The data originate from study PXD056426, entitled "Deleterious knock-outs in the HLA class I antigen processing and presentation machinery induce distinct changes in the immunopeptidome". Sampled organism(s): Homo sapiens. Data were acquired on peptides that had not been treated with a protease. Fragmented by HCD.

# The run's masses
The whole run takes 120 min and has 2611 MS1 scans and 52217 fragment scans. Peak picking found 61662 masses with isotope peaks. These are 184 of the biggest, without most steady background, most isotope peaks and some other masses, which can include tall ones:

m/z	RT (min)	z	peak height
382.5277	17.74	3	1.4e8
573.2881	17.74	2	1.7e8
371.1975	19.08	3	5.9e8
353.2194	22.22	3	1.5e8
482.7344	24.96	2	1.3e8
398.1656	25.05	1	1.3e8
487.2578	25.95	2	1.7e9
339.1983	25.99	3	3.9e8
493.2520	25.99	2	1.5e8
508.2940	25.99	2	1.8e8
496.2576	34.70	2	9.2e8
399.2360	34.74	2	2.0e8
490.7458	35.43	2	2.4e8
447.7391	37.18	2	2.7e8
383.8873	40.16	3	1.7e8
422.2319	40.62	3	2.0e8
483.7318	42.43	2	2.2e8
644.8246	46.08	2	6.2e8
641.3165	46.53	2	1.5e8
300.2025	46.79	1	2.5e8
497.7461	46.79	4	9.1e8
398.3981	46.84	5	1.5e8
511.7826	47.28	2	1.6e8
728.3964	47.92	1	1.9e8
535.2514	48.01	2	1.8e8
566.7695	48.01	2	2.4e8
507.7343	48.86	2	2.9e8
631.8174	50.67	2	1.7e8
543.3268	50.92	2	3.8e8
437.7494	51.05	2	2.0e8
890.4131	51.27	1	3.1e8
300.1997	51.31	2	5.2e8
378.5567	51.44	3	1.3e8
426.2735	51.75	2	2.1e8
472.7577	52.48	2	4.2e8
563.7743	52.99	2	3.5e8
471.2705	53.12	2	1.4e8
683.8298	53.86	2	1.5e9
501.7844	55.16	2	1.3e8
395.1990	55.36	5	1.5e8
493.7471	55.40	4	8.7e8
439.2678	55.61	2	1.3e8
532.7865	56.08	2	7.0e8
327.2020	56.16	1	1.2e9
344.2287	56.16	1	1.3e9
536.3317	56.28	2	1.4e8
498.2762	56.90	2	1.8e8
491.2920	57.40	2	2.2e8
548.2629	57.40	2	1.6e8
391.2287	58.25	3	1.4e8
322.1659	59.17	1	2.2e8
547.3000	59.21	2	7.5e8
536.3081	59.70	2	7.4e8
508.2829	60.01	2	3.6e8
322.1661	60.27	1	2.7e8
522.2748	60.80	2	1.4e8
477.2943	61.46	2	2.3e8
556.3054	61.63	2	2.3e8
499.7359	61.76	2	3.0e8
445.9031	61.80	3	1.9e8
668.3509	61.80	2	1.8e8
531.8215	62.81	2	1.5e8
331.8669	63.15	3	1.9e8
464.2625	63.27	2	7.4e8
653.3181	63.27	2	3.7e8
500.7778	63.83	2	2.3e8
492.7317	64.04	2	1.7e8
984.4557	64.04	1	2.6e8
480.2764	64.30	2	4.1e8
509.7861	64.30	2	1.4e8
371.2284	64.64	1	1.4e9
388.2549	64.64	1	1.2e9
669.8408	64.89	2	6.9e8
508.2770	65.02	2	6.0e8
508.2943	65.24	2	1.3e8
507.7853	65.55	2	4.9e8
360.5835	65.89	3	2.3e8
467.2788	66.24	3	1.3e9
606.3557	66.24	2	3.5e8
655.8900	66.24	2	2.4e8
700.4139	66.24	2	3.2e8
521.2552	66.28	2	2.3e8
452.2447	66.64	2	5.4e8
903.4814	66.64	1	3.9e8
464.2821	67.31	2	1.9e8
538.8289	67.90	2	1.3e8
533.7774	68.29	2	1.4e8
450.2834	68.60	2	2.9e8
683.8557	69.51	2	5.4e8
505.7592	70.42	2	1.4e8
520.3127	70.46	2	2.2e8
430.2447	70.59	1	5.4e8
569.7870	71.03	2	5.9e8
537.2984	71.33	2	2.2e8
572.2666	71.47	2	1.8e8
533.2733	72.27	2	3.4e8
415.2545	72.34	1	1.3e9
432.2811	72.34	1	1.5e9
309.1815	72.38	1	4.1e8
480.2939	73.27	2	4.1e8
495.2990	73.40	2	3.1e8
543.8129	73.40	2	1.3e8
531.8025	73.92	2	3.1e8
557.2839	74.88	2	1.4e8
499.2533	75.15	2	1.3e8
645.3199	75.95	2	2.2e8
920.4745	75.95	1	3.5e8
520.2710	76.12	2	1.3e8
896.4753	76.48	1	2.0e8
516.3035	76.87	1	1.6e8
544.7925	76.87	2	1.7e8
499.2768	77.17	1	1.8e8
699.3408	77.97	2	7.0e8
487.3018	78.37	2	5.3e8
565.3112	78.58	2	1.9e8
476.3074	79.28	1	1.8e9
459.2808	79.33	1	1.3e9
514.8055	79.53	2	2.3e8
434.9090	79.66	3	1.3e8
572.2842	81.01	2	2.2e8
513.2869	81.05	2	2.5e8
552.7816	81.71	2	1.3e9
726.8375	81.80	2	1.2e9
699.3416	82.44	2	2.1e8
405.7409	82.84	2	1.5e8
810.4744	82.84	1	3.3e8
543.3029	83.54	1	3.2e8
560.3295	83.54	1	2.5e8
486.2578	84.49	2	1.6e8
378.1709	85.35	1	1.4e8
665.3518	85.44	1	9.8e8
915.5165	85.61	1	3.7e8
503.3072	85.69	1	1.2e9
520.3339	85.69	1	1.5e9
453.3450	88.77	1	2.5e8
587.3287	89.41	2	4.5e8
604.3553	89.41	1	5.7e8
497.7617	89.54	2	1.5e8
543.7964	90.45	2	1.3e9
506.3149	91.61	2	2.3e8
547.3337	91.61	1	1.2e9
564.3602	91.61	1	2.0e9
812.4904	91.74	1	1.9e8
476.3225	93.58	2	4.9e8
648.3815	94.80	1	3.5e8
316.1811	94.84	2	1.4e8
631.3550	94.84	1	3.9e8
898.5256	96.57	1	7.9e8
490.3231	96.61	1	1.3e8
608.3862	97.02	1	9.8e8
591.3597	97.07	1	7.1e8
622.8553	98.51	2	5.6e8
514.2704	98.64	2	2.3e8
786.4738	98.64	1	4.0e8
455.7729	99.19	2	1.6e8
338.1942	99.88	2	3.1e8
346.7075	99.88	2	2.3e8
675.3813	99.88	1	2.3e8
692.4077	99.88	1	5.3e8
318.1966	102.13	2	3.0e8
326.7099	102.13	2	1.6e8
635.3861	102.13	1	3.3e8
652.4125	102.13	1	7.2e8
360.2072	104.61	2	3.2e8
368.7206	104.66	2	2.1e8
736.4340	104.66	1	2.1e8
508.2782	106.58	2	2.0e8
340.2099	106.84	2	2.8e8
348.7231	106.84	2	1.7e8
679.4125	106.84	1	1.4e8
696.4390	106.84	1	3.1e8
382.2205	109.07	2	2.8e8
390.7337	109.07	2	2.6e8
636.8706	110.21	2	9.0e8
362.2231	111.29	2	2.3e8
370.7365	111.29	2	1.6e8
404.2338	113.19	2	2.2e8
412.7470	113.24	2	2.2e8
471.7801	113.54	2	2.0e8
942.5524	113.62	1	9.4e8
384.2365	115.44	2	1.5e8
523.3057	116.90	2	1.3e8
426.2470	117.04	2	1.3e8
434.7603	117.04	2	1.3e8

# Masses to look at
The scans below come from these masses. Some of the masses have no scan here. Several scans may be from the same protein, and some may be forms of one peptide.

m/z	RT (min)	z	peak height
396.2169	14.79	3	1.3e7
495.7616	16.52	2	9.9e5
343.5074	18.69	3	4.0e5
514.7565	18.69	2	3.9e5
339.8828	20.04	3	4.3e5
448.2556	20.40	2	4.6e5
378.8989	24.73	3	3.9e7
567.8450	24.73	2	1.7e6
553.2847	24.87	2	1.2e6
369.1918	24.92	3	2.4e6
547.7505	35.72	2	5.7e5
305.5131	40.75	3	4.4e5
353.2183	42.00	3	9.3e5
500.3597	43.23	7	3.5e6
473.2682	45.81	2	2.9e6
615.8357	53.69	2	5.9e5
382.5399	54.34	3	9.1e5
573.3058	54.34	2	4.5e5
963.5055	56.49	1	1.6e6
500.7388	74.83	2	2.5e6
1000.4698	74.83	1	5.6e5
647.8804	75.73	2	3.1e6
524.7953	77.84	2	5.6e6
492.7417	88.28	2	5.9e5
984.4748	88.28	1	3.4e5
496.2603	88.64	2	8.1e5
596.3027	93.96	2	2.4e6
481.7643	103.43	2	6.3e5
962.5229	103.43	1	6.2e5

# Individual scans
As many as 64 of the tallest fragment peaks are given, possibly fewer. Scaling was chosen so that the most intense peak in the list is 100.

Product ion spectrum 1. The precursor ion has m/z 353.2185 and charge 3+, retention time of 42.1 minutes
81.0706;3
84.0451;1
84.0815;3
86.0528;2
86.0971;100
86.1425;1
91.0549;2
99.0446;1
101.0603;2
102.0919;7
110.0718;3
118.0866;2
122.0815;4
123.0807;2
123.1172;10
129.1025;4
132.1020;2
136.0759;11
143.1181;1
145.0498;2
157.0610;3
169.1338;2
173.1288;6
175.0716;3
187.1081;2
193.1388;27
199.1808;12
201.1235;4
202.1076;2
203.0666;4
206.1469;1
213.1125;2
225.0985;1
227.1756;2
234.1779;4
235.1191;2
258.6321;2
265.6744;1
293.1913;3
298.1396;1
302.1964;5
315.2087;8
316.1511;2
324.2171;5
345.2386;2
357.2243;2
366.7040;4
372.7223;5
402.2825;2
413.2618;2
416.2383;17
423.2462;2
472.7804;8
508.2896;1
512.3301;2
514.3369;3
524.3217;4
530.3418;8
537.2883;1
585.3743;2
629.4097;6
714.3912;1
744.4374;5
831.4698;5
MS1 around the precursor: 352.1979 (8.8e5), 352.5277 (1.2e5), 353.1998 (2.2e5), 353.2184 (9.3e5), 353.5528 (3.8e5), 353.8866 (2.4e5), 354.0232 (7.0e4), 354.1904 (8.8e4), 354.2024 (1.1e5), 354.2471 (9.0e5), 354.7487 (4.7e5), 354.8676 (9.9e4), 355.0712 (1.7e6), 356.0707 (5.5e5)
Annotation: y1 at 118.0866 | y3 at 402.2825 | y4 at 530.3418 | y4^2+ at 265.6744 | y5 at 629.4097 | y5^2+ at 315.2087 | y6 at 744.4374 | y6^2+ at 372.7223 | y7 at 831.4698 | y7^2+ at 416.2383 | y8^2+ at 472.7804 | b2 at 227.1756 | y4-H2O at 512.3301 | a2 at 199.1808 | int LS-CO at 173.1288 | int SD-CO at 175.0716 | int LS at 201.1235 | int SD at 203.0666 | int LSD-H2O at 298.1396 | int LSD at 316.1511 | int QRK at 413.2618 | imm(Q-NH3) at 84.0451 | imm(K-NH3) at 84.0815 | imm(L/I) at 86.0971
Leading candidate: ILSDVQRKV
Certainty: secure
Source protein: Enhancer of mRNA-decapping protein 4 (EDC4, Q6P2E9)

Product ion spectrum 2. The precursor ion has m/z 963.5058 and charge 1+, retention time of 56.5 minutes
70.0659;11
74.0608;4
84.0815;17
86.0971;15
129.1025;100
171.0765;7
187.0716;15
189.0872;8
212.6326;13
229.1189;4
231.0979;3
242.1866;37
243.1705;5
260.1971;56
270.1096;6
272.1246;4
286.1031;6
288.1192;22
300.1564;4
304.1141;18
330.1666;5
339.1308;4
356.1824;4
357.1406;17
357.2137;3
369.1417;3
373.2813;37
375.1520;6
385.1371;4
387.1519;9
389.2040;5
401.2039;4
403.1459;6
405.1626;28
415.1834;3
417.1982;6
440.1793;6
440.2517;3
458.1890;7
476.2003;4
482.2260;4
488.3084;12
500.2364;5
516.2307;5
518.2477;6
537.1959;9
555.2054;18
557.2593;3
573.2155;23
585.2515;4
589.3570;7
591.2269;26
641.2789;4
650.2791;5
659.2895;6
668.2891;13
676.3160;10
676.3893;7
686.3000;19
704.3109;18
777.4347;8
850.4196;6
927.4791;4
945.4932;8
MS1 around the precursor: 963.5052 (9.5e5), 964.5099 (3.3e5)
Annotation: y2 at 260.1971 | y3 at 373.2813 | y4 at 488.3084 | y5 at 589.3570 | y6 at 676.3893 | y7 at 777.4347 | b2 at 187.0716 | b3 at 288.1192 | b4 at 375.1520 | b5 at 476.2003 | b6 at 591.2269 | b7 at 704.3109 | y2-H2O at 242.1866 | b4-H2O at 357.1406 | b5-H2O at 458.1890 | b6-H2O at 573.2155 | b7-H2O at 686.3000 | a7 at 676.3160 | precursor-H2O at 945.4932 | int TS-H2O at 171.0765 | int TS at 189.0872 | int DL at 229.1189 | int ET at 231.0979 | int STD-H2O at 286.1031 | int STD at 304.1141 | int TDL at 330.1666 | int DLK at 357.2137 | int TSTD at 405.1626 | int STDL at 417.1982 | imm(T) at 74.0608 | imm(K-NH3) at 84.0815 | imm(L/I) at 86.0971
Leading candidate: GETSTDLKL
Certainty: secure
Source protein: U5 small nuclear ribonucleoprotein 200 kDa helicase (SNRNP200, O75643)

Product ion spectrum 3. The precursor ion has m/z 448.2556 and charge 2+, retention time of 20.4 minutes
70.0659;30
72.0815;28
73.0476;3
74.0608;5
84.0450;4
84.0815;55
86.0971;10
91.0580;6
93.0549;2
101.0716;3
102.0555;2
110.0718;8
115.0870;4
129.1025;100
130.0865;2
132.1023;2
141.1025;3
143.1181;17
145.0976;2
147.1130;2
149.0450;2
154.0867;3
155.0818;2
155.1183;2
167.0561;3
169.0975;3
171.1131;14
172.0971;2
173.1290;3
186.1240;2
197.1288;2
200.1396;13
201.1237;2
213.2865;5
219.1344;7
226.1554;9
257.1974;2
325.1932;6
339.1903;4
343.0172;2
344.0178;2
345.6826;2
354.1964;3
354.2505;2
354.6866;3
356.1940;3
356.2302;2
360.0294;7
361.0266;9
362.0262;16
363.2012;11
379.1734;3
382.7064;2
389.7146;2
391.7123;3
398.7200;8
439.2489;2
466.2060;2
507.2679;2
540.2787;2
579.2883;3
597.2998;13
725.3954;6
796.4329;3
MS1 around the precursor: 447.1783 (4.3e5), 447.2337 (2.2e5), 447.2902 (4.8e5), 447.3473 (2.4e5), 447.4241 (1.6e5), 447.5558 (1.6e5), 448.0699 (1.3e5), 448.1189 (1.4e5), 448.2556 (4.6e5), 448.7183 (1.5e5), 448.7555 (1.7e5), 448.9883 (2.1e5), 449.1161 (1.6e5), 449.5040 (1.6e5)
Annotation: y1 at 132.1023 | y2 at 219.1344 | y3 at 356.1940 | y5 at 540.2787 | y6 at 597.2998 | y7 at 725.3954 | y7^2+ at 363.2012 | y8 at 796.4329 | y8^2+ at 398.7200 | b2 at 171.1131 | b4 at 356.2302 | b7^2+ at 339.1903 | b8^2+ at 382.7064 | y2-H2O at 201.1237 | y6-H2O at 579.2883 | y7-H2O^2+ at 354.1964 | y7-NH3^2+ at 354.6866 | y8-H2O^2+ at 389.7146 | a2 at 143.1181 | precursor-H2O^2+ at 439.2489 | int GPSH at 379.1734 | imm(P) at 70.0659 | imm(V) at 72.0815 | imm(K-NH3) at 84.0815 | imm(L/I) at 86.0971 | imm(H) at 110.0718
Leading candidate: VAKGPSHSL
Certainty: secure
Source protein: Coiled-coil domain-containing protein 107 (CCDC107, Q8WV48)

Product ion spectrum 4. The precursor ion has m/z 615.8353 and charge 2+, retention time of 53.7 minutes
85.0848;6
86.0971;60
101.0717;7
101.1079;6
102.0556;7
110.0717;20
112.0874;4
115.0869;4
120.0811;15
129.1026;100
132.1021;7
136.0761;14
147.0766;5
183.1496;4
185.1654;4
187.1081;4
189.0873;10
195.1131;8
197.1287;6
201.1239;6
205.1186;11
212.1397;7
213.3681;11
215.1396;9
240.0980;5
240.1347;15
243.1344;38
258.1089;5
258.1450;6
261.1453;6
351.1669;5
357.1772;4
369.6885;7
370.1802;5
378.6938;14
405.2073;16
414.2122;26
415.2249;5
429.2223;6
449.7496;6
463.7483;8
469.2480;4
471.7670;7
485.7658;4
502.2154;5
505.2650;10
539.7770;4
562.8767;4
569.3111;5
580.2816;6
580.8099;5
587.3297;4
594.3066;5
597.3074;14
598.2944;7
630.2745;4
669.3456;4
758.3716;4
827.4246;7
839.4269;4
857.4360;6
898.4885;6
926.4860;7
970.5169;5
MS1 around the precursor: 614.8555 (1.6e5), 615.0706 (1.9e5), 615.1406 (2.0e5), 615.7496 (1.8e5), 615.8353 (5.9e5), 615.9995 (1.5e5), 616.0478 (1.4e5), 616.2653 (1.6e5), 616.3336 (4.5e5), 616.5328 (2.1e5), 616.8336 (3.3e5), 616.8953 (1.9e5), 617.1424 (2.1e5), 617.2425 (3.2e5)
Annotation: y1 at 132.1021 | y2 at 261.1453 | b2 at 258.1450 | b4 at 502.2154 | b5 at 630.2745 | b6 at 758.3716 | b7 at 857.4360 | b7^2+ at 429.2223 | b8 at 970.5169 | b8^2+ at 485.7658 | y2-H2O at 243.1344 | b2-H2O at 240.1347 | b7-H2O at 839.4269 | a1 at 101.1079 | imm(L/I) at 86.0971 | imm(Q) at 101.0717 | imm(E) at 102.0556
Leading candidate: KEEDQKVIEL
Certainty: secure
Source protein: Myb-related protein B (MYBL2, P10244)

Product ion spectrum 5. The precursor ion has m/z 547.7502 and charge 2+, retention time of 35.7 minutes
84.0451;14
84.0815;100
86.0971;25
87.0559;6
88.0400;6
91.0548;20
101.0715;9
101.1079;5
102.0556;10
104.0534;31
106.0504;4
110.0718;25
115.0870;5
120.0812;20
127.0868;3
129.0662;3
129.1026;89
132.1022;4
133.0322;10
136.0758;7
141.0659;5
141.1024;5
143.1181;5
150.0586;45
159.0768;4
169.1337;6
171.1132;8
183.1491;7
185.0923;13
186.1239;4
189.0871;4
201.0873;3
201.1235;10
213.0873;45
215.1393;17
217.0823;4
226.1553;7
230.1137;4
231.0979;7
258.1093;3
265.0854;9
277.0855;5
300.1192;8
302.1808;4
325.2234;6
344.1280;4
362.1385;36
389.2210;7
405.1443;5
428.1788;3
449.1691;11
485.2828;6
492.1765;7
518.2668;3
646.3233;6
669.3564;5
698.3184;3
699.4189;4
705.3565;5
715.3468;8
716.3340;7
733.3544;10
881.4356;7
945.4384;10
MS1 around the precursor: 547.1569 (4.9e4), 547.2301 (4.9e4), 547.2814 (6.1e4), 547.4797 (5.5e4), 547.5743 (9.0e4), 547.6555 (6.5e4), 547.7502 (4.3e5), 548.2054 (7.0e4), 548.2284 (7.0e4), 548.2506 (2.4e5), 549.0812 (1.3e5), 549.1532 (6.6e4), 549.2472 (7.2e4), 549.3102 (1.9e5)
Annotation: y1 at 150.0586 | y2 at 265.0854 | y3 at 362.1385 | y4 at 449.1691 | b3 at 389.2210 | b4 at 518.2668 | b5 at 646.3233 | b6 at 733.3544 | b8 at 945.4384 | y3-H2O at 344.1280 | b3-CH4SO at 325.2234 | b6-CH4SO at 669.3564 | b6-H2O at 715.3468 | b6-NH3 at 716.3340 | b8-CH4SO at 881.4356 | a1 at 101.1079 | a6 at 705.3565 | int SPD at 300.1192 | int M[+15.9949]EQ at 405.1443 | int QSPD at 428.1788 | int M[+15.9949]EQS at 492.1765 | imm(E-H2O) at 84.0451 | imm(K-NH3) at 84.0815 | imm(L/I) at 86.0971 | imm(D) at 88.0400 | imm(Q) at 101.0715 | imm(E) at 102.0556 | imm(M) at 104.0534
Leading candidate: KIM[+15.9949]EQSPDM
Certainty: secure
Source protein: Transcription factor SOX-4 (SOX4, Q06945) (or a close relative)

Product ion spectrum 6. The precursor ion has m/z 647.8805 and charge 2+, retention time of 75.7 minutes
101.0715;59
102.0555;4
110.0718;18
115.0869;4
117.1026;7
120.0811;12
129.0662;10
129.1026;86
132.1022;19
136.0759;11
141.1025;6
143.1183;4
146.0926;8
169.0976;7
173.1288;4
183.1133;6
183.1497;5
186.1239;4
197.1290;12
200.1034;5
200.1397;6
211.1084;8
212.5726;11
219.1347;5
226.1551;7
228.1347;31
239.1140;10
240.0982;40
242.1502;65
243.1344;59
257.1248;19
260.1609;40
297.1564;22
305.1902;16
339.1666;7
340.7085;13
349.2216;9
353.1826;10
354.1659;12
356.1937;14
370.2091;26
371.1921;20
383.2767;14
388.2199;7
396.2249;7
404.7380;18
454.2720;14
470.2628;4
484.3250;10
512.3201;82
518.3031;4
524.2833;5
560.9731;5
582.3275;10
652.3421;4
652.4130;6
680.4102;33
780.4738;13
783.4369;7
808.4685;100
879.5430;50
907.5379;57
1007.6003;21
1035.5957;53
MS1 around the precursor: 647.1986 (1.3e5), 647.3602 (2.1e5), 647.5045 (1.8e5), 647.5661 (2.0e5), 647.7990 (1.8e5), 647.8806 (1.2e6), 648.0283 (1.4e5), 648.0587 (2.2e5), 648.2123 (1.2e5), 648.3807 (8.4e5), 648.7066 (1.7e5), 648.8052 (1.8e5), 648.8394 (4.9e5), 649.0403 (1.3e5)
Annotation: y1 at 132.1022 | y2 at 260.1609 | y3 at 388.2199 | y7 at 783.4369 | b3 at 383.2767 | b4 at 512.3201 | b5^2+ at 305.1902 | b6 at 680.4102 | b6^2+ at 340.7085 | b7 at 808.4685 | b7^2+ at 404.7380 | b8 at 907.5379 | b8^2+ at 454.2720 | b9 at 1035.5957 | b9^2+ at 518.3031 | b10^2+ at 582.3275 | y2-H2O at 242.1502 | y2-NH3 at 243.1344 | y3-H2O at 370.2091 | y3-NH3 at 371.1921 | y4-NH3 at 470.2628 | b7-NH3^2+ at 396.2249 | a4 at 484.3250 | a6 at 652.4130 | a7 at 780.4738 | a8 at 879.5430 | a9 at 1007.6003 | int PA-CO at 141.1025 | int PA at 169.0976 | int AQ at 200.1034 | int QV-CO at 200.1397 | int QV at 228.1347 | int QQ at 257.1248 | int PAQ at 297.1564 | int QVQ at 356.1937 | int PAQVQ at 524.2833 | int PAQVQQ at 652.3421 | imm(Q) at 101.0715 | imm(E) at 102.0555
Leading candidate: RLLEPAQVQQL
Certainty: secure
Source protein: Xyloside xylosyltransferase 1 (XXYLT1, Q8NBI6)

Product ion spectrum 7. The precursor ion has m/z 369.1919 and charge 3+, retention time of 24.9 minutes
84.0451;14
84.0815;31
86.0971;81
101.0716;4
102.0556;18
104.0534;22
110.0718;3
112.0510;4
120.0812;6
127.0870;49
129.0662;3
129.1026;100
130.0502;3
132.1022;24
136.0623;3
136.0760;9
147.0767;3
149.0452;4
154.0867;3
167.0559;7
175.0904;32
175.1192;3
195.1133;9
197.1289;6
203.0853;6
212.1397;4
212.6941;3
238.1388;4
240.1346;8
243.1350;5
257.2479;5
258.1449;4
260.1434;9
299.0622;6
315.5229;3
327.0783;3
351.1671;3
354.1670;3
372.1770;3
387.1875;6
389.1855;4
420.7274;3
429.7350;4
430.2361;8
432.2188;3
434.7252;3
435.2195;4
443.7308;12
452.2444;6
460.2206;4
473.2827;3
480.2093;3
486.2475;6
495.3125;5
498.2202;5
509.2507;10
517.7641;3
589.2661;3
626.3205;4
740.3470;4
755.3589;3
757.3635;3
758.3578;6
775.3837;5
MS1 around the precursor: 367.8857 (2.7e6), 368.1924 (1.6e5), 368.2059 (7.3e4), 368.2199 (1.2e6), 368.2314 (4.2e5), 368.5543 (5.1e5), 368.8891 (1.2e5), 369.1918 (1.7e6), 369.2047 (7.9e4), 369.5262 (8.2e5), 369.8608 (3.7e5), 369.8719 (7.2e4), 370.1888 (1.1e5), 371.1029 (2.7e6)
Annotation: y1 at 132.1022 | y6 at 775.3837 | y7^2+ at 452.2444 | y8^2+ at 517.7641 | b2 at 203.0853 | b4 at 460.2206 | b5 at 589.2661 | y2-NH3 at 243.1350 | y3-NH3 at 372.1770 | y6-NH3 at 758.3578 | y7-NH3^2+ at 443.7308 | y8-NH3^2+ at 509.2507 | a2 at 175.0904 | int KEE at 387.1875 | int MKE at 389.1855 | imm(E-H2O) at 84.0451 | imm(K-NH3) at 84.0815 | imm(L/I) at 86.0971 | imm(Q) at 101.0716 | imm(E) at 102.0556 | imm(M) at 104.0534
Leading candidate: AMKEEKEQL
Certainty: secure
Source protein: Structural maintenance of chromosomes protein 3 (SMC3, Q9UQE7)

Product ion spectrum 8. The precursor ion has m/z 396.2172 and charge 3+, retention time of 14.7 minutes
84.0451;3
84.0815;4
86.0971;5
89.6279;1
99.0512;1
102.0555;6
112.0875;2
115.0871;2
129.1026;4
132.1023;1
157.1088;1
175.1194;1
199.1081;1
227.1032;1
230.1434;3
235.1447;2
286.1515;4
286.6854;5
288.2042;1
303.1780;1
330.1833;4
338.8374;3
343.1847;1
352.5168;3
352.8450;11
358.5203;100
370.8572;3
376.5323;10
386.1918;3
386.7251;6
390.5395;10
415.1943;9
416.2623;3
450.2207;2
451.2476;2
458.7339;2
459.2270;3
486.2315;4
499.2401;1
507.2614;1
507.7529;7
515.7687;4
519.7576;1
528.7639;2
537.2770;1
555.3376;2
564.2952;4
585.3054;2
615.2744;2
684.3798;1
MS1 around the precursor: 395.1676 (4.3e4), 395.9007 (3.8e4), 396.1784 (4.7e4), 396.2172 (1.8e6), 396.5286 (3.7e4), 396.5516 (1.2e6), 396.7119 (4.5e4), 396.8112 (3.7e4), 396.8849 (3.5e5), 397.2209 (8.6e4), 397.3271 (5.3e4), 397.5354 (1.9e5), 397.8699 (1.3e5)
Annotation: y1 at 132.1023 | y2 at 288.2042 | y3 at 416.2623 | y4^2+ at 286.6854 | y6^2+ at 386.7251 | y7^2+ at 451.2476 | y8^2+ at 515.7687 | b2 at 286.1515 | b3 at 415.1943 | b4 at 486.2315 | b5 at 615.2744 | b6^2+ at 386.1918 | b7^2+ at 450.2207 | y4-NH3 at 555.3376 | y5-NH3 at 684.3798 | b8-NH3^2+ at 519.7576 | precursor-NH3^3+ at 390.5395 | imm(E-H2O) at 84.0451 | imm(L/I) at 86.0971 | imm(E) at 102.0555 | imm(R-NH3) at 112.0875
Leading candidate: REEAERQRL
Certainty: secure
Source protein: MAP7 domain-containing protein 1 (MAP7D1, Q3KQU3)

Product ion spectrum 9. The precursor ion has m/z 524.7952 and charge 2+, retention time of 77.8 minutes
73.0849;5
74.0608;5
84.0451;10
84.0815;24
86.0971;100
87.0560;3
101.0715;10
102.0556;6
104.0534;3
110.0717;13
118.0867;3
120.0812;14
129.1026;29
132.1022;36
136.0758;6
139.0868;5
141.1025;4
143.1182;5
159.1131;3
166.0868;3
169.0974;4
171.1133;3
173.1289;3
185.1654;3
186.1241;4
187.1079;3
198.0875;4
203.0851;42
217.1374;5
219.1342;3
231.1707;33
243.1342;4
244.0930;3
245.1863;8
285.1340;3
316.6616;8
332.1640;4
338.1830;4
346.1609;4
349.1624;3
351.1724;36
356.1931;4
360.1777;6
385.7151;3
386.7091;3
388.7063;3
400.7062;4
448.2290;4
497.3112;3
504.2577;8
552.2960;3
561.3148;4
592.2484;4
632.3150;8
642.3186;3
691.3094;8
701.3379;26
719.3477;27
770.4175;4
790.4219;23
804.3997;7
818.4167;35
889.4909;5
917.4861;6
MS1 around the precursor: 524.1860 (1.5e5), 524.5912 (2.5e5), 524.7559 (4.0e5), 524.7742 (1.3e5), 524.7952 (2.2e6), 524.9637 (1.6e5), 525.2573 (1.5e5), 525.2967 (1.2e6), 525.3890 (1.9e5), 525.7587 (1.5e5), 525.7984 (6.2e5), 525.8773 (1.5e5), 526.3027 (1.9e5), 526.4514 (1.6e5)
Annotation: y1 at 132.1022 | y2 at 231.1707 | b4 at 504.2577 | b5 at 632.3150 | b5^2+ at 316.6616 | b6 at 719.3477 | b6^2+ at 360.1777 | b7 at 818.4167 | b8 at 917.4861 | b6-H2O at 701.3379 | b6-H2O^2+ at 351.1724 | b7-H2O^2+ at 400.7062 | a7 at 790.4219 | a8 at 889.4909 | int SV-CO at 159.1131 | int SV-H2O at 169.0974 | int SV at 187.1079 | imm(E-H2O) at 84.0451 | imm(L/I) at 86.0971 | imm(Q) at 101.0715 | imm(E) at 102.0556 | imm(F) at 120.0812
Leading candidate: REAFQSVVL
Certainty: probable
Source protein: Enhancer of mRNA-decapping protein 4 (EDC4, Q6P2E9)

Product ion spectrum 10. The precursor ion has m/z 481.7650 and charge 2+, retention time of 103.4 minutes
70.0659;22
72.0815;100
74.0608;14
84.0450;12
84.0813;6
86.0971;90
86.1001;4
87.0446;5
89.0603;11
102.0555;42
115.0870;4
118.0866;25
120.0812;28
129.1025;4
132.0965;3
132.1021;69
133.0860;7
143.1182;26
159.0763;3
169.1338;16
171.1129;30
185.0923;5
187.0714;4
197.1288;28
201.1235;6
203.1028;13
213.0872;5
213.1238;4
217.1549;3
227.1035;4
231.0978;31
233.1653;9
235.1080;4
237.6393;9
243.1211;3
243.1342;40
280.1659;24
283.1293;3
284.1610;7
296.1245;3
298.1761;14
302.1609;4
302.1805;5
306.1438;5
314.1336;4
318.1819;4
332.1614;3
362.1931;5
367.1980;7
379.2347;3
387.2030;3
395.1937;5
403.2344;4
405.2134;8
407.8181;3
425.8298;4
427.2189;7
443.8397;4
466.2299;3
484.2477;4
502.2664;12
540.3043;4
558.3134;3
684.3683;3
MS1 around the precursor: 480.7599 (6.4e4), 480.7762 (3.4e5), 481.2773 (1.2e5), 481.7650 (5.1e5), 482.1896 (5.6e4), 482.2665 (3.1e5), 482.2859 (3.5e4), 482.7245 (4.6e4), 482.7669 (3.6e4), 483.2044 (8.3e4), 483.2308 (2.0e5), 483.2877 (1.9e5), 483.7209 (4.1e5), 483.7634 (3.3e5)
Annotation: y1 at 132.1021 | y3 at 362.1931 | y5 at 558.3134 | b2 at 171.1129 | b3 at 318.1819 | b4 at 405.2134 | b5 at 502.2664 | y2-H2O at 243.1342 | y5-H2O at 540.3043 | b4-H2O at 387.2030 | b7-H2O at 684.3683 | a2 at 143.1182 | int PV-CO at 169.1338 | int SP at 185.0923 | int PV at 197.1288 | int VT at 201.1235 | int TE-CO at 203.1028 | int TE-H2O at 213.0872 | int TE at 231.0978 | int FS at 235.1080 | int PVT-H2O at 280.1659 | int SPV at 284.1610 | int PVT at 298.1761 | int AFS at 306.1438 | int FSP at 332.1614 | int PVTE at 427.2189 | imm(P) at 70.0659 | imm(V) at 72.0815 | imm(T) at 74.0608 | imm(E-H2O) at 84.0450 | imm(L/I) at 86.0971 | imm(E) at 102.0555 | imm(F) at 120.0812
Leading candidate: VAFSPVTEL
Certainty: secure
Source protein: ATP-dependent 6-phosphofructokinase, liver type (PFKL, P17858)

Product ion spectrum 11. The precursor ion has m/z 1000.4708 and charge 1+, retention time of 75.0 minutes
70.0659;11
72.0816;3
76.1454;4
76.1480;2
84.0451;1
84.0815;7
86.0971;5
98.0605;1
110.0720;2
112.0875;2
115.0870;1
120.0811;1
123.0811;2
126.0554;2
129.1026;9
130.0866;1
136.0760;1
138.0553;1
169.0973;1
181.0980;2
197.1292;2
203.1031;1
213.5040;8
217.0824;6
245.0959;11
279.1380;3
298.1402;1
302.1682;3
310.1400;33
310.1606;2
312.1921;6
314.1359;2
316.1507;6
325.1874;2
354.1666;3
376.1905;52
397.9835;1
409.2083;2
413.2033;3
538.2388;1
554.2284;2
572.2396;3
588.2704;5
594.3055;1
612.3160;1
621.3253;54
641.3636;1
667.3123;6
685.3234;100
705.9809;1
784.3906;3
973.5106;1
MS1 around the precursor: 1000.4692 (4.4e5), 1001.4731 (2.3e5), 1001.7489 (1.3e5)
Annotation: y2 at 279.1380 | y3 at 376.1905 | y5 at 588.2704 | y6 at 685.3234 | y7 at 784.3906 | b2 at 217.0824 | b3 at 316.1507 | b4 at 413.2033 | y3-CH4SO at 312.1921 | y6-CH4SO at 621.3253 | y6-H2O at 667.3123 | int VP at 197.1292 | int PM[+15.9949] at 245.0959 | int PPD at 310.1400 | int VPPD at 409.2083 | int PPDPM[+15.9949] at 554.2284 | imm(P) at 70.0659 | imm(V) at 72.0816 | imm(E-H2O) at 84.0451 | imm(L/I) at 86.0971
Leading candidate: SEVPPDPM[+15.9949]L
Certainty: secure
Source protein: Nicotinate phosphoribosyltransferase (NAPRT, Q6XQN6)

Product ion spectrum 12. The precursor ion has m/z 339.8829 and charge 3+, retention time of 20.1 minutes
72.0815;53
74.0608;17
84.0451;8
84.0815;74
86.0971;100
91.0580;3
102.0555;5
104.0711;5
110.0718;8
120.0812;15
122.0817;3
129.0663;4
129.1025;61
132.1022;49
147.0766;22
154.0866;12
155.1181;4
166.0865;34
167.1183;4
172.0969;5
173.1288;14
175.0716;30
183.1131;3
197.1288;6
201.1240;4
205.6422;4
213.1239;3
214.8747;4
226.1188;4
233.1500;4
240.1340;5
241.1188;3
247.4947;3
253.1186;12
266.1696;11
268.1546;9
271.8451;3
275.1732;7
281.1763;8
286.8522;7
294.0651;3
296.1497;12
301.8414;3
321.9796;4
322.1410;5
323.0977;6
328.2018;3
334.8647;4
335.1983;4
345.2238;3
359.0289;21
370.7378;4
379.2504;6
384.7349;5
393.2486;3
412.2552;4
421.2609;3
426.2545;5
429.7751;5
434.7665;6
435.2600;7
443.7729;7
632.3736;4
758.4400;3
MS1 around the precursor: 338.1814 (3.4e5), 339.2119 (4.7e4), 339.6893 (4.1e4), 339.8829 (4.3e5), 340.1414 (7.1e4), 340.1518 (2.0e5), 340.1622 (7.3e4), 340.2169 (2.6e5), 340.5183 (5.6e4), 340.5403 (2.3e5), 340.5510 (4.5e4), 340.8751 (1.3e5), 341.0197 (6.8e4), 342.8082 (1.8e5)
Annotation: y1 at 132.1022 | y2 at 233.1500 | b7^2+ at 393.2486 | b8^2+ at 443.7729 | b2-H2O at 240.1340 | b2-NH3 at 241.1188 | b6-NH3^2+ at 335.1983 | b7-NH3^2+ at 384.7349 | b8-H2O^2+ at 434.7665 | b8-NH3^2+ at 435.2600 | imm(V) at 72.0815 | imm(T) at 74.0608 | imm(E-H2O) at 84.0451 | imm(K-NH3) at 84.0815 | imm(L/I) at 86.0971 | imm(E) at 102.0555
Leading candidate: KEKAKTVTL
Certainty: probable
Source protein: WD repeat and FYVE domain-containing protein 3 (WDFY3, Q8IZQ1)

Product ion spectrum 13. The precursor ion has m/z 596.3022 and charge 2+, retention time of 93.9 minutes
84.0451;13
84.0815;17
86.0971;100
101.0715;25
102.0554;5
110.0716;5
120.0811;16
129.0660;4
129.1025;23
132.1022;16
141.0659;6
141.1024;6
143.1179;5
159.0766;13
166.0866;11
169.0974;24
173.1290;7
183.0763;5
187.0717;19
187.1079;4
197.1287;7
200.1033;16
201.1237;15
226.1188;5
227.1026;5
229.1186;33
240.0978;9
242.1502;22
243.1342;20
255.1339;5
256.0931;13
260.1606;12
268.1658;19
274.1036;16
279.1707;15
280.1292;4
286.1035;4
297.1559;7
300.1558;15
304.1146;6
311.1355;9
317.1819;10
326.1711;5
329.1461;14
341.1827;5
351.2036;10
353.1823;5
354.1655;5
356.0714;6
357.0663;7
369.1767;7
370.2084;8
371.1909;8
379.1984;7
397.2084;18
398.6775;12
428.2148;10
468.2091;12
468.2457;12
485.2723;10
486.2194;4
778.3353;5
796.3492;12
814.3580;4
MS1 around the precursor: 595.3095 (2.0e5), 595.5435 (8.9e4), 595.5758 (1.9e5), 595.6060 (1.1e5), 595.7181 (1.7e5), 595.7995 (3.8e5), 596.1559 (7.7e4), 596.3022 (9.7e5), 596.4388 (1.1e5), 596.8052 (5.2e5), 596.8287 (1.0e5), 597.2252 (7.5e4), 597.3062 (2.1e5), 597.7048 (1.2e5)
Annotation: y1 at 166.0866 | y2 at 279.1707 | b3 at 329.1461 | b8 at 814.3580 | b2-H2O at 240.0978 | b3-H2O at 311.1355 | b8-H2O at 796.3492 | a1 at 101.0715 | int PESAT at 486.2194 | imm(E-H2O) at 84.0451 | imm(L/I) at 86.0971 | imm(E) at 102.0554 | imm(F) at 120.0811
Leading candidate: QEAPESATVIF
Certainty: probable
Source protein: Tyrosyl-DNA phosphodiesterase 2 (TDP2, O95551)

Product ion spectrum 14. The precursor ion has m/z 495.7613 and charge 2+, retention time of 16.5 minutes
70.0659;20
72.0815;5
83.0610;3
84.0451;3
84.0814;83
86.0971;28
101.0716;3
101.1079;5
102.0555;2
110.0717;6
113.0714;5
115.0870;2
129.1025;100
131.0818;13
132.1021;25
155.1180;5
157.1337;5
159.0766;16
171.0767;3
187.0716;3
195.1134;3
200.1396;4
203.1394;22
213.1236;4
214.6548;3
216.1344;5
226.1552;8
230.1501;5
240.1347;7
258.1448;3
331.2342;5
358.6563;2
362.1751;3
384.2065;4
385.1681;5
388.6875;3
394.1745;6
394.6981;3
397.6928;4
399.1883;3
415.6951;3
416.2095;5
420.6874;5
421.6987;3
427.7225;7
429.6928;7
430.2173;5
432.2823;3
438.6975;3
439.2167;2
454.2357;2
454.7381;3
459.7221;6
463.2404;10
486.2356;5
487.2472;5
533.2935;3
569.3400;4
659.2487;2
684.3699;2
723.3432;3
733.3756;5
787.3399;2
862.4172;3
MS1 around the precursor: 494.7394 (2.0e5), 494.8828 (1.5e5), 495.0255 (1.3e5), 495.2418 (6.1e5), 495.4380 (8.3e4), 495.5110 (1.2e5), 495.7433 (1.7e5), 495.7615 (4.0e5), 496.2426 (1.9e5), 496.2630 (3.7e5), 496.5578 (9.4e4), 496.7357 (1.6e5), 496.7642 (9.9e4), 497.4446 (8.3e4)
Annotation: y1 at 132.1021 | y2 at 203.1394 | y5 at 533.2935 | y7 at 733.3756 | y8 at 862.4172 | b2 at 258.1448 | b7^2+ at 394.6981 | b8^2+ at 430.2173 | b2-H2O at 240.1347 | b8-NH3^2+ at 421.6987 | a1 at 101.1079 | a2 at 230.1501 | precursor-NH3^2+ at 487.2472 | imm(E-H2O) at 84.0451 | imm(K-NH3) at 84.0814 | imm(L/I) at 86.0971 | imm(E) at 102.0555
Leading candidate: KEAESKDAL
Certainty: secure
Source protein: WD repeat and FYVE domain-containing protein 3 (WDFY3, Q8IZQ1)

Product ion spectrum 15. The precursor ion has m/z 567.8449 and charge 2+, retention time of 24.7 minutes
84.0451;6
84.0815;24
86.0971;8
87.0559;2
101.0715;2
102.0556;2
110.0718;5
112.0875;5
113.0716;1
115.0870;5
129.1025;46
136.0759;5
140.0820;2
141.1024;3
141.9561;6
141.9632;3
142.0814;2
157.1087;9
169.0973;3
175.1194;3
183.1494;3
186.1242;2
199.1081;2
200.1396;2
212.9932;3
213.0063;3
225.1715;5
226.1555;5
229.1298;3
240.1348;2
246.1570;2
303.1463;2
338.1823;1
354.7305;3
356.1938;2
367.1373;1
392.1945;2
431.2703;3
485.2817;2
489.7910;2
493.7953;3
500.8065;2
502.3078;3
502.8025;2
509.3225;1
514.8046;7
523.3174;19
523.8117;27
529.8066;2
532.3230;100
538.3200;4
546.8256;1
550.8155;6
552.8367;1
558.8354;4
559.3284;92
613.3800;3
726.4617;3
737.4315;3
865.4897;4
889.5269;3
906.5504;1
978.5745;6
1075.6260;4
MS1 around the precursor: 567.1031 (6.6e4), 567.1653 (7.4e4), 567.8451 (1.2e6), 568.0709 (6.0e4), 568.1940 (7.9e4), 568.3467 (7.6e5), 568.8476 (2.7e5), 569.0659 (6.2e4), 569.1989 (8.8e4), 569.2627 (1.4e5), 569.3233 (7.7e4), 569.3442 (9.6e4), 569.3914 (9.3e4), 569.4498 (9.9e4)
Annotation: y2 at 246.1570 | y6 at 737.4315 | y7 at 865.4897 | y8 at 978.5745 | y8^2+ at 489.7910 | b4 at 485.2817 | b5 at 613.3800 | b6 at 726.4617 | b7 at 889.5269 | b8^2+ at 523.3174 | y2-NH3 at 229.1298 | y3-NH3 at 392.1945 | b6-H2O^2+ at 354.7305 | b8-NH3^2+ at 514.8046 | precursor-H2O^2+ at 558.8354 | precursor-NH3^2+ at 559.3284 | imm(Q-NH3) at 84.0451 | imm(K-NH3) at 84.0815 | imm(L/I) at 86.0971 | imm(Q) at 101.0715 | imm(R-NH3) at 112.0875 | imm(Y) at 136.0759
Leading candidate: RIQSKLYRA
Certainty: secure
Source protein: U5 small nuclear ribonucleoprotein 200 kDa helicase (SNRNP200, O75643)

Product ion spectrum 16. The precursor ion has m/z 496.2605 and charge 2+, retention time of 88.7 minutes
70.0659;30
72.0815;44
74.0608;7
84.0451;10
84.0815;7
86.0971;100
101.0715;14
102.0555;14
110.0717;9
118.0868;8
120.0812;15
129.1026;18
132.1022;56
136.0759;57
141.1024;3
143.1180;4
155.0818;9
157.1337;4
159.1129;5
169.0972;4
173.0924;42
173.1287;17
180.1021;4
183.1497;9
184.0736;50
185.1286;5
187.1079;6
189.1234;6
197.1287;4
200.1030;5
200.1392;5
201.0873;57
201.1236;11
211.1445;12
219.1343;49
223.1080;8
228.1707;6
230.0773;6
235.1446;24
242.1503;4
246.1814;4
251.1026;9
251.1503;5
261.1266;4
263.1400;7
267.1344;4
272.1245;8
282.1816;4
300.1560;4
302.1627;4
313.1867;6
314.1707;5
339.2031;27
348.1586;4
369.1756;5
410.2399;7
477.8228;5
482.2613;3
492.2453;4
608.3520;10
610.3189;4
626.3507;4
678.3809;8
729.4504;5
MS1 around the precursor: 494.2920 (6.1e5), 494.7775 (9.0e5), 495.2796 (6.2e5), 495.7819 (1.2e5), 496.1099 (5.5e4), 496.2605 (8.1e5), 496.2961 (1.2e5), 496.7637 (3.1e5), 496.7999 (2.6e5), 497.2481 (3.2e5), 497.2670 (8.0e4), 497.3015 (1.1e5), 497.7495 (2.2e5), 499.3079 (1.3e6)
Annotation: y1 at 132.1022 | y2 at 219.1343 | b2 at 201.0873 | b3 at 272.1245 | b4 at 369.1756 | b5 at 482.2613 | b6 at 610.3189 | y2-H2O at 201.1236 | y4-H2O at 492.2453 | a2 at 173.0924 | int AP-CO at 141.1024 | int AP at 169.0972 | int PL-CO at 183.1497 | int PL at 211.1445 | int YS-CO at 223.1080 | int LQ at 242.1503 | int YS at 251.1026 | int APL at 282.1816 | int PLQ at 339.2031 | int APLQ at 410.2399 | imm(P) at 70.0659 | imm(E-H2O) at 84.0451 | imm(L/I) at 86.0971 | imm(Q) at 101.0715 | imm(E) at 102.0555 | imm(Y) at 136.0759
Leading candidate: AEAPLQYSL
Certainty: secure
Source protein: Mitochondrial import inner membrane translocase subunit Tim22 (TIMM22, Q9Y584)

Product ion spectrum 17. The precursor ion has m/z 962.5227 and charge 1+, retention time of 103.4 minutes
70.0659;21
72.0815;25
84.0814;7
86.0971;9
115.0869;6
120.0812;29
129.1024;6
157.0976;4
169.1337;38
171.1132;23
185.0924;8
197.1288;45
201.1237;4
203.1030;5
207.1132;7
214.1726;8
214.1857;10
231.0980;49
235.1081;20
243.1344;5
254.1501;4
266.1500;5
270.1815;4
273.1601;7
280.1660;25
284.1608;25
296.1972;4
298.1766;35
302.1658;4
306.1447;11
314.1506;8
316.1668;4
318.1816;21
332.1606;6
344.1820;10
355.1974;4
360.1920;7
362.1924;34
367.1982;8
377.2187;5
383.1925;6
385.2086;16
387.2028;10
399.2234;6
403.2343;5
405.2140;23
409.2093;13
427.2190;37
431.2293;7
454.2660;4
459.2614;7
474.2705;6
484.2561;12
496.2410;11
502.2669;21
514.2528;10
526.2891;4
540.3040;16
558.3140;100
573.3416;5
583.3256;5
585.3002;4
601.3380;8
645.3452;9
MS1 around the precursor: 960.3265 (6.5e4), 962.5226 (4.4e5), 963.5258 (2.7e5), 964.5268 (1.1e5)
The same neutral mass as scan 10, in a different charge state and at about the same time. Shared peaks include that scan's b2, b3, b4, b5, y3 and y5.
Annotation: y3 at 362.1924 | y5 at 558.3140 | y6 at 645.3452 | b2 at 171.1132 | b3 at 318.1816 | b4 at 405.2140 | b5 at 502.2669 | b6 at 601.3380 | y2-H2O at 243.1344 | y3-H2O at 344.1820 | y5-H2O at 540.3040 | b4-H2O at 387.2028 | b5-H2O at 484.2561 | b6-H2O at 583.3256 | a4 at 377.2187 | a5 at 474.2705 | a6 at 573.3416 | int SP-CO at 157.0976 | int PV-CO at 169.1337 | int SP at 185.0924 | int PV at 197.1288 | int VT at 201.1237 | int TE-CO at 203.1030 | int FS-CO at 207.1132 | int TE at 231.0980 | int FS at 235.1081 | int SPV-H2O at 266.1500 | int PVT-H2O at 280.1660 | int SPV at 284.1608 | int PVT at 298.1766 | int AFS at 306.1447 | int FSP-H2O at 314.1506 | int FSP at 332.1606 | int SPVT at 385.2086 | int PVTE at 427.2190 | int FSPV at 431.2293 | imm(P) at 70.0659 | imm(V) at 72.0815 | imm(L/I) at 86.0971 | imm(F) at 120.0812
Leading candidate: VAFSPVTEL
Certainty: secure
Source protein: ATP-dependent 6-phosphofructokinase, liver type (PFKL, P17858)

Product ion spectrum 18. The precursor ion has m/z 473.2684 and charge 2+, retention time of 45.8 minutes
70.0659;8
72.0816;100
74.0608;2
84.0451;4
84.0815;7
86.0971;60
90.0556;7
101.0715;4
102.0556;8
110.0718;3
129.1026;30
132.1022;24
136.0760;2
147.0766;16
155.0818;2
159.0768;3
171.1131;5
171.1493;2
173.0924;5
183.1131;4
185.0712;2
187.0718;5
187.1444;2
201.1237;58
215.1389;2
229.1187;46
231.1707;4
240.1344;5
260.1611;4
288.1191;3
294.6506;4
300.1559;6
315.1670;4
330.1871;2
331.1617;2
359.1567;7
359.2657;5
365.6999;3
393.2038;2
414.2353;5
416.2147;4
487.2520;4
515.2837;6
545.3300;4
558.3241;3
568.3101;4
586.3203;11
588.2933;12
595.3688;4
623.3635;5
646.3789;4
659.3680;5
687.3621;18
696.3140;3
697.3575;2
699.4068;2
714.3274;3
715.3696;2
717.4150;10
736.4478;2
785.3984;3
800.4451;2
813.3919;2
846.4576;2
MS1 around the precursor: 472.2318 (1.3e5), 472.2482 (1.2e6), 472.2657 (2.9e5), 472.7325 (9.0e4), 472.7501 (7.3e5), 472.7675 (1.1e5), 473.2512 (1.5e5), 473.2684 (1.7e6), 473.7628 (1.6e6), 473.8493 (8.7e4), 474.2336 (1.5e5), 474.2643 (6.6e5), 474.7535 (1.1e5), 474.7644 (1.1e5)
Annotation: y1 at 132.1022 | y2 at 231.1707 | y3 at 359.2657 | y5 at 545.3300 | y6 at 646.3789 | y7 at 717.4150 | y8 at 846.4576 | b2 at 229.1187 | b3 at 300.1559 | b7 at 715.3696 | y7-H2O at 699.4068 | b7-H2O at 697.3575 | a2 at 201.1237 | int AT-H2O at 155.0818 | int TG at 159.0768 | int AT at 173.0924 | int GE at 187.0718 | int TGE at 288.1191 | int GEK at 315.1670 | int EATG at 359.1567 | int GEKV at 414.2353 | int TGEK at 416.2147 | imm(V) at 72.0816 | imm(T) at 74.0608 | imm(E-H2O) at 84.0451 | imm(K-NH3) at 84.0815 | imm(L/I) at 86.0971 | imm(E) at 102.0556
Leading candidate: VEATGEKVL
Certainty: secure
Source protein: Protein UXT (UXT, Q9UBK9)

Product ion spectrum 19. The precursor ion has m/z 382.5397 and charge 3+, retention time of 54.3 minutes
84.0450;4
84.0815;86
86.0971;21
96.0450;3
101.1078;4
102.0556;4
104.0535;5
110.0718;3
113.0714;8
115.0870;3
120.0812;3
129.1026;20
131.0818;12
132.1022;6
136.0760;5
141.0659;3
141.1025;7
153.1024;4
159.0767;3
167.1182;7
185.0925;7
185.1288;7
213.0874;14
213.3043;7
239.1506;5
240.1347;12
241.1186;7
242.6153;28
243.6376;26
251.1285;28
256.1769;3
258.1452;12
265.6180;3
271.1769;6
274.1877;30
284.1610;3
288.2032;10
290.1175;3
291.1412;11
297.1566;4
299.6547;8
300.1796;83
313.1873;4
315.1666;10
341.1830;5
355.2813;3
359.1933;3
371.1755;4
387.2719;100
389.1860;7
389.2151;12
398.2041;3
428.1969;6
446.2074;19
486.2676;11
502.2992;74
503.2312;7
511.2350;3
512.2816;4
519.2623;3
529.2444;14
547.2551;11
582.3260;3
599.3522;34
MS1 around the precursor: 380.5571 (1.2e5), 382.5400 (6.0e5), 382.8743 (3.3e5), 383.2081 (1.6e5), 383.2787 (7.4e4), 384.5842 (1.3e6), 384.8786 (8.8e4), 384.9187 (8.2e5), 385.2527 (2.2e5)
Annotation: y1 at 132.1022 | y2 at 288.2032 | y3 at 387.2719 | y4 at 502.2992 | y5 at 599.3522 | y5^2+ at 300.1796 | b2 at 258.1452 | b3 at 389.1860 | b4 at 446.2074 | b5 at 547.2551 | y2-NH3 at 271.1769 | y5-NH3 at 582.3260 | b2-H2O at 240.1347 | b2-NH3 at 241.1186 | b3-H2O at 371.1755 | b4-H2O at 428.1969 | b5-H2O at 529.2444 | b5-NH3^2+ at 265.6180 | a1 at 101.1078 | a5 at 519.2623 | int GT-CO at 131.0818 | int GT-H2O at 141.0659 | int GT at 159.0767 | int PD-CO at 185.0925 | int PD at 213.0874 | int VR at 256.1769 | int MGT at 290.1175 | imm(E-H2O) at 84.0450 | imm(K-NH3) at 84.0815 | imm(L/I) at 86.0971 | imm(E) at 102.0556 | imm(M) at 104.0535
Leading candidate: KEMGTPDVRI
Certainty: secure
Source protein: Large ribosomal subunit protein eL31 (RPL31, P62899)

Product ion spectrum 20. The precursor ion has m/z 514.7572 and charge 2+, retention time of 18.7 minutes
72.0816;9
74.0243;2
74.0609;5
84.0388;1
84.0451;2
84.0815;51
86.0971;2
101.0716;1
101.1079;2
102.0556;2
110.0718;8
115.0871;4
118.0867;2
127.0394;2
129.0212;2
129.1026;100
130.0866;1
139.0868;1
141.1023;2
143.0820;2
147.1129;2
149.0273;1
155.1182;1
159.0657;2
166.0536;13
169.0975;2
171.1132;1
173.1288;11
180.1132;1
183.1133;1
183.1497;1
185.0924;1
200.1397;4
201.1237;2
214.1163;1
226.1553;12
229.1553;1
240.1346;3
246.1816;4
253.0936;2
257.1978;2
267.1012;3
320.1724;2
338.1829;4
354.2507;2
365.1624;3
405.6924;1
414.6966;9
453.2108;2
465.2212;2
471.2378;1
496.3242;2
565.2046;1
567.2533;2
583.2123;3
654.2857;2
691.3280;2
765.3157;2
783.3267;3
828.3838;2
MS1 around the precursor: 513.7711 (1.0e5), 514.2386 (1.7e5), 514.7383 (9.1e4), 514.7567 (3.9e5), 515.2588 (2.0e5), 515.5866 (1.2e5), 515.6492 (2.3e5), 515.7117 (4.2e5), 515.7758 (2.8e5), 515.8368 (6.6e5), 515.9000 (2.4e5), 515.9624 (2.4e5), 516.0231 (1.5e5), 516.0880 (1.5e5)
Annotation: y1 at 118.0867 | y2 at 246.1816 | y6 at 691.3280 | y7 at 828.3838 | y7^2+ at 414.6966 | y8^2+ at 471.2378 | b2 at 201.1237 | b3 at 338.1829 | b4 at 453.2108 | b5 at 567.2533 | b6 at 654.2857 | b7 at 783.3267 | y2-NH3 at 229.1553 | y7-H2O^2+ at 405.6924 | b2-H2O at 183.1133 | b3-H2O at 320.1724 | b7-H2O at 765.3157 | a2 at 173.1288 | imm(V) at 72.0816 | imm(E-H2O) at 84.0451 | imm(K-NH3) at 84.0815 | imm(L/I) at 86.0971 | imm(K) at 101.1079 | imm(E) at 102.0556 | imm(H) at 110.0718
Leading candidate: SLHDNSEKV
Certainty: secure
Source protein: Condensin-2 complex subunit G2 (NCAPG2, Q86XI2)

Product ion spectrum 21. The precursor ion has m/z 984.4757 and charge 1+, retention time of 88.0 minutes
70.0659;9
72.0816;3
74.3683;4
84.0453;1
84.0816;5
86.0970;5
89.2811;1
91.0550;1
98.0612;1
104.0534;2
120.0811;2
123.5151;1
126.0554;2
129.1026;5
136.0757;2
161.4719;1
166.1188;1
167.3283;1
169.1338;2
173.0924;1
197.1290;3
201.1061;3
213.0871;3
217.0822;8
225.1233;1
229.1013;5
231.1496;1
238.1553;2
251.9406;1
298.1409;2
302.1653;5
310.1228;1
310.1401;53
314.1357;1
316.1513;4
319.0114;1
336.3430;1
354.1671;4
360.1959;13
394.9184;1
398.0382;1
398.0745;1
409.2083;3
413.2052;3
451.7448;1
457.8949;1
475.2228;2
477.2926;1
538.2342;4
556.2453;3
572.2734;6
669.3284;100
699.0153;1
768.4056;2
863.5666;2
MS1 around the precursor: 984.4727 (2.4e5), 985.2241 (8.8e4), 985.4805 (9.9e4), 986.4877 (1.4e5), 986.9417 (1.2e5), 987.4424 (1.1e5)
Relative to scan 11, this peptide measures about 16.00 Da lighter. Shared peaks include that scan's b2, b3 and b4. Shifted by that mass: scan 11's y3 to 360.1959, y5 to 572.2734, y6 to 669.3284.
Annotation: y3 at 360.1959 | y4 at 475.2228 | y5 at 572.2734 | y6 at 669.3284 | b2 at 217.0822 | b3 at 316.1513 | b4 at 413.2052 | int VP-CO at 169.1338 | int VP at 197.1290 | int PM-CO at 201.1061 | int PD at 213.0871 | int PM at 229.1013 | int PPD at 310.1401 | int VPPD at 409.2083 | int PPDPM at 538.2342 | imm(P) at 70.0659 | imm(V) at 72.0816 | imm(E-H2O) at 84.0453 | imm(L/I) at 86.0970 | imm(M) at 104.0534
Leading candidate: SEVPPDPML
Certainty: secure
Source protein: Nicotinate phosphoribosyltransferase (NAPRT, Q6XQN6)

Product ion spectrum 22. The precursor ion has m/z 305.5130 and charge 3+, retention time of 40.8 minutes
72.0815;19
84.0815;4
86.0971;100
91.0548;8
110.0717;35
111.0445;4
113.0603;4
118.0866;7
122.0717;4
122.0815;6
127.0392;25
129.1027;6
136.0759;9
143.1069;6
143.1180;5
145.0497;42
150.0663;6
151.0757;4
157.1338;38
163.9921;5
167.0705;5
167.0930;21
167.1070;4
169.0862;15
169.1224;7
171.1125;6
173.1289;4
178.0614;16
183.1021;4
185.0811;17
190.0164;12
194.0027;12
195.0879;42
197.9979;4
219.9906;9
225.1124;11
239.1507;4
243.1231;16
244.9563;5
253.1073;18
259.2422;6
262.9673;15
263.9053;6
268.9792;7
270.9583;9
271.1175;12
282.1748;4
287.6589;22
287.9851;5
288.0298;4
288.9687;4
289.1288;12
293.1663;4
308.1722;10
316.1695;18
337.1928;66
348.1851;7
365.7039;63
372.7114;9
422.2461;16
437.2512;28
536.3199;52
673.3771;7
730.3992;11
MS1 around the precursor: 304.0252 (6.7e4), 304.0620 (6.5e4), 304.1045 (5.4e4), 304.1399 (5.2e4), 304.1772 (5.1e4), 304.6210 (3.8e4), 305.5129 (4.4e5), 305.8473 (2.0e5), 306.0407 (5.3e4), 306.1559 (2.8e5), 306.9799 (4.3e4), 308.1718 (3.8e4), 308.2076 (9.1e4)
Annotation: y1 at 118.0866 | y3 at 437.2512 | y4 at 536.3199 | y5 at 673.3771 | y5^2+ at 337.1928 | y6 at 730.3992 | y6^2+ at 365.7039 | y7^2+ at 422.2461 | a2 at 157.1338 | int LG-CO at 143.1180 | int GH-CO at 167.0930 | int LG at 171.1125 | int GH at 195.0879 | int LGH at 308.1722 | imm(V) at 72.0815 | imm(L/I) at 86.0971 | imm(H) at 110.0717 | imm(Y) at 136.0759
Leading candidate: ALGHVRYV
Certainty: secure
Source protein: 1-acyl-sn-glycerol-3-phosphate acyltransferase epsilon (AGPAT5, Q9NUQ2)

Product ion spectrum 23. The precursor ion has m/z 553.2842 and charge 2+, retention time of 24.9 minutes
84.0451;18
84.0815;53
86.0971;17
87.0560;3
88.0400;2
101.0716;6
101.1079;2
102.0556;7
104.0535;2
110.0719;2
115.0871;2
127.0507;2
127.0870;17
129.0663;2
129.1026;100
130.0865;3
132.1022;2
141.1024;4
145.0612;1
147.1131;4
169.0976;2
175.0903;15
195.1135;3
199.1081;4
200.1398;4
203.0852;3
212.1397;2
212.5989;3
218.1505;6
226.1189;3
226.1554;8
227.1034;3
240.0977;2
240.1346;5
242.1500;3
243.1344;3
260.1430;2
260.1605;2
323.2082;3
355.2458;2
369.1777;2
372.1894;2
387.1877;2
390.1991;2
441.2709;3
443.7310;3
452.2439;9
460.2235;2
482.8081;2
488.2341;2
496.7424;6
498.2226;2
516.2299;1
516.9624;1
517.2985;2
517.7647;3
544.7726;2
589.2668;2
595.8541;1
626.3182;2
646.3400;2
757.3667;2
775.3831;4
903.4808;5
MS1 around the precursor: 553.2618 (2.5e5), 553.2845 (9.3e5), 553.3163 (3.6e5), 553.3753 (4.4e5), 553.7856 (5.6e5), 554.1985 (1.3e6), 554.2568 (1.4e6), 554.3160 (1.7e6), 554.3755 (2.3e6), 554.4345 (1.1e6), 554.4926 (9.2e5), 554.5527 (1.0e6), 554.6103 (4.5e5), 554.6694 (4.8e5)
The same neutral mass as scan 7, at another charge and at about the same time. Shared peaks include that scan's b2, b4, b5, y1, y6, y7^2+ and y8^2+.
Annotation: y1 at 132.1022 | y2 at 260.1605 | y4 at 517.2985 | y5 at 646.3400 | y6 at 775.3831 | y7 at 903.4808 | y7^2+ at 452.2439 | y8^2+ at 517.7647 | b2 at 203.0852 | b4 at 460.2235 | b5 at 589.2668 | y2-H2O at 242.1500 | y2-NH3 at 243.1344 | y7-NH3^2+ at 443.7310 | a2 at 175.0903 | precursor-NH3^2+ at 544.7726 | int KEE-H2O at 369.1777 | int KEE at 387.1877 | int EEKE at 516.2299 | imm(E-H2O) at 84.0451 | imm(K-NH3) at 84.0815 | imm(L/I) at 86.0971 | imm(Q) at 101.0716 | imm(K) at 101.1079 | imm(E) at 102.0556 | imm(M) at 104.0535
Leading candidate: AMKEEKEQL
Certainty: secure
Source protein: Structural maintenance of chromosomes protein 3 (SMC3, Q9UQE7)

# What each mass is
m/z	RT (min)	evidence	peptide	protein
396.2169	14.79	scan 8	REEAERQRL	MAP7D1
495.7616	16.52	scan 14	KEAESKDAL	WDFY3
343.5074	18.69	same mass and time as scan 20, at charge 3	SLHDNSEKV	NCAPG2
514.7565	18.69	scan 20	SLHDNSEKV	NCAPG2
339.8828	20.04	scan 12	KEKAKTVTL	WDFY3
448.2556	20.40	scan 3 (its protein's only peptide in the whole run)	VAKGPSHSL	CCDC107 (rests on one peptide)
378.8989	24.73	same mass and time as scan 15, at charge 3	RIQSKLYRA	SNRNP200
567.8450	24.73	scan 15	RIQSKLYRA	SNRNP200
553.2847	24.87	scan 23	AMKEEKEQL	SMC3
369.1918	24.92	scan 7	AMKEEKEQL	SMC3
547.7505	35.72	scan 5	KIM[+15.9949]EQSPDM	SOX4 (or a close relative)
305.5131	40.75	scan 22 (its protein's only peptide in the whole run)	ALGHVRYV	AGPAT5 (rests on one peptide)
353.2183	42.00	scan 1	ILSDVQRKV	EDC4
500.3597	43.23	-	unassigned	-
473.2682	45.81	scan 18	VEATGEKVL	UXT
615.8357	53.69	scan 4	KEEDQKVIEL	MYBL2
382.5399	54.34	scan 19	KEMGTPDVRI	RPL31
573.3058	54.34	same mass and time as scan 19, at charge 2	KEMGTPDVRI	RPL31
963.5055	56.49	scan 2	GETSTDLKL	SNRNP200
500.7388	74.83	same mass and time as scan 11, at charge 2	SEVPPDPM[+15.9949]L	NAPRT
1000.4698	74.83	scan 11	SEVPPDPM[+15.9949]L	NAPRT
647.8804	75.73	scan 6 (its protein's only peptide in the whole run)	RLLEPAQVQQL	XXYLT1 (rests on one peptide)
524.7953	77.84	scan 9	REAFQSVVL	EDC4
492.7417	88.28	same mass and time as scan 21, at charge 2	SEVPPDPML	NAPRT
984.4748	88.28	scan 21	SEVPPDPML	NAPRT
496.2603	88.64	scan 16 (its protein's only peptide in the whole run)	AEAPLQYSL	TIMM22 (rests on one peptide)
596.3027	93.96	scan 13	QEAPESATVIF	TDP2
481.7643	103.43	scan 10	VAFSPVTEL	PFKL
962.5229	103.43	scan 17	VAFSPVTEL	PFKL

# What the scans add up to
- Scans 1 and 9: 2 peptides of Enhancer of mRNA-decapping protein 4 (EDC4, Q6P2E9). These scans cover residues 422-430 and 1115-1123 of its 1401 residues.
- Scans 2 and 15: 2 peptides of U5 small nuclear ribonucleoprotein 200 kDa helicase (SNRNP200, O75643). These scans cover residues 483-491 and 1410-1418 of its 2136 residues.
- Scans 12 and 14: 2 peptides of WD repeat and FYVE domain-containing protein 3 (WDFY3, Q8IZQ1). These scans cover residues 324-332 and 3111-3119 of its 3526 residues.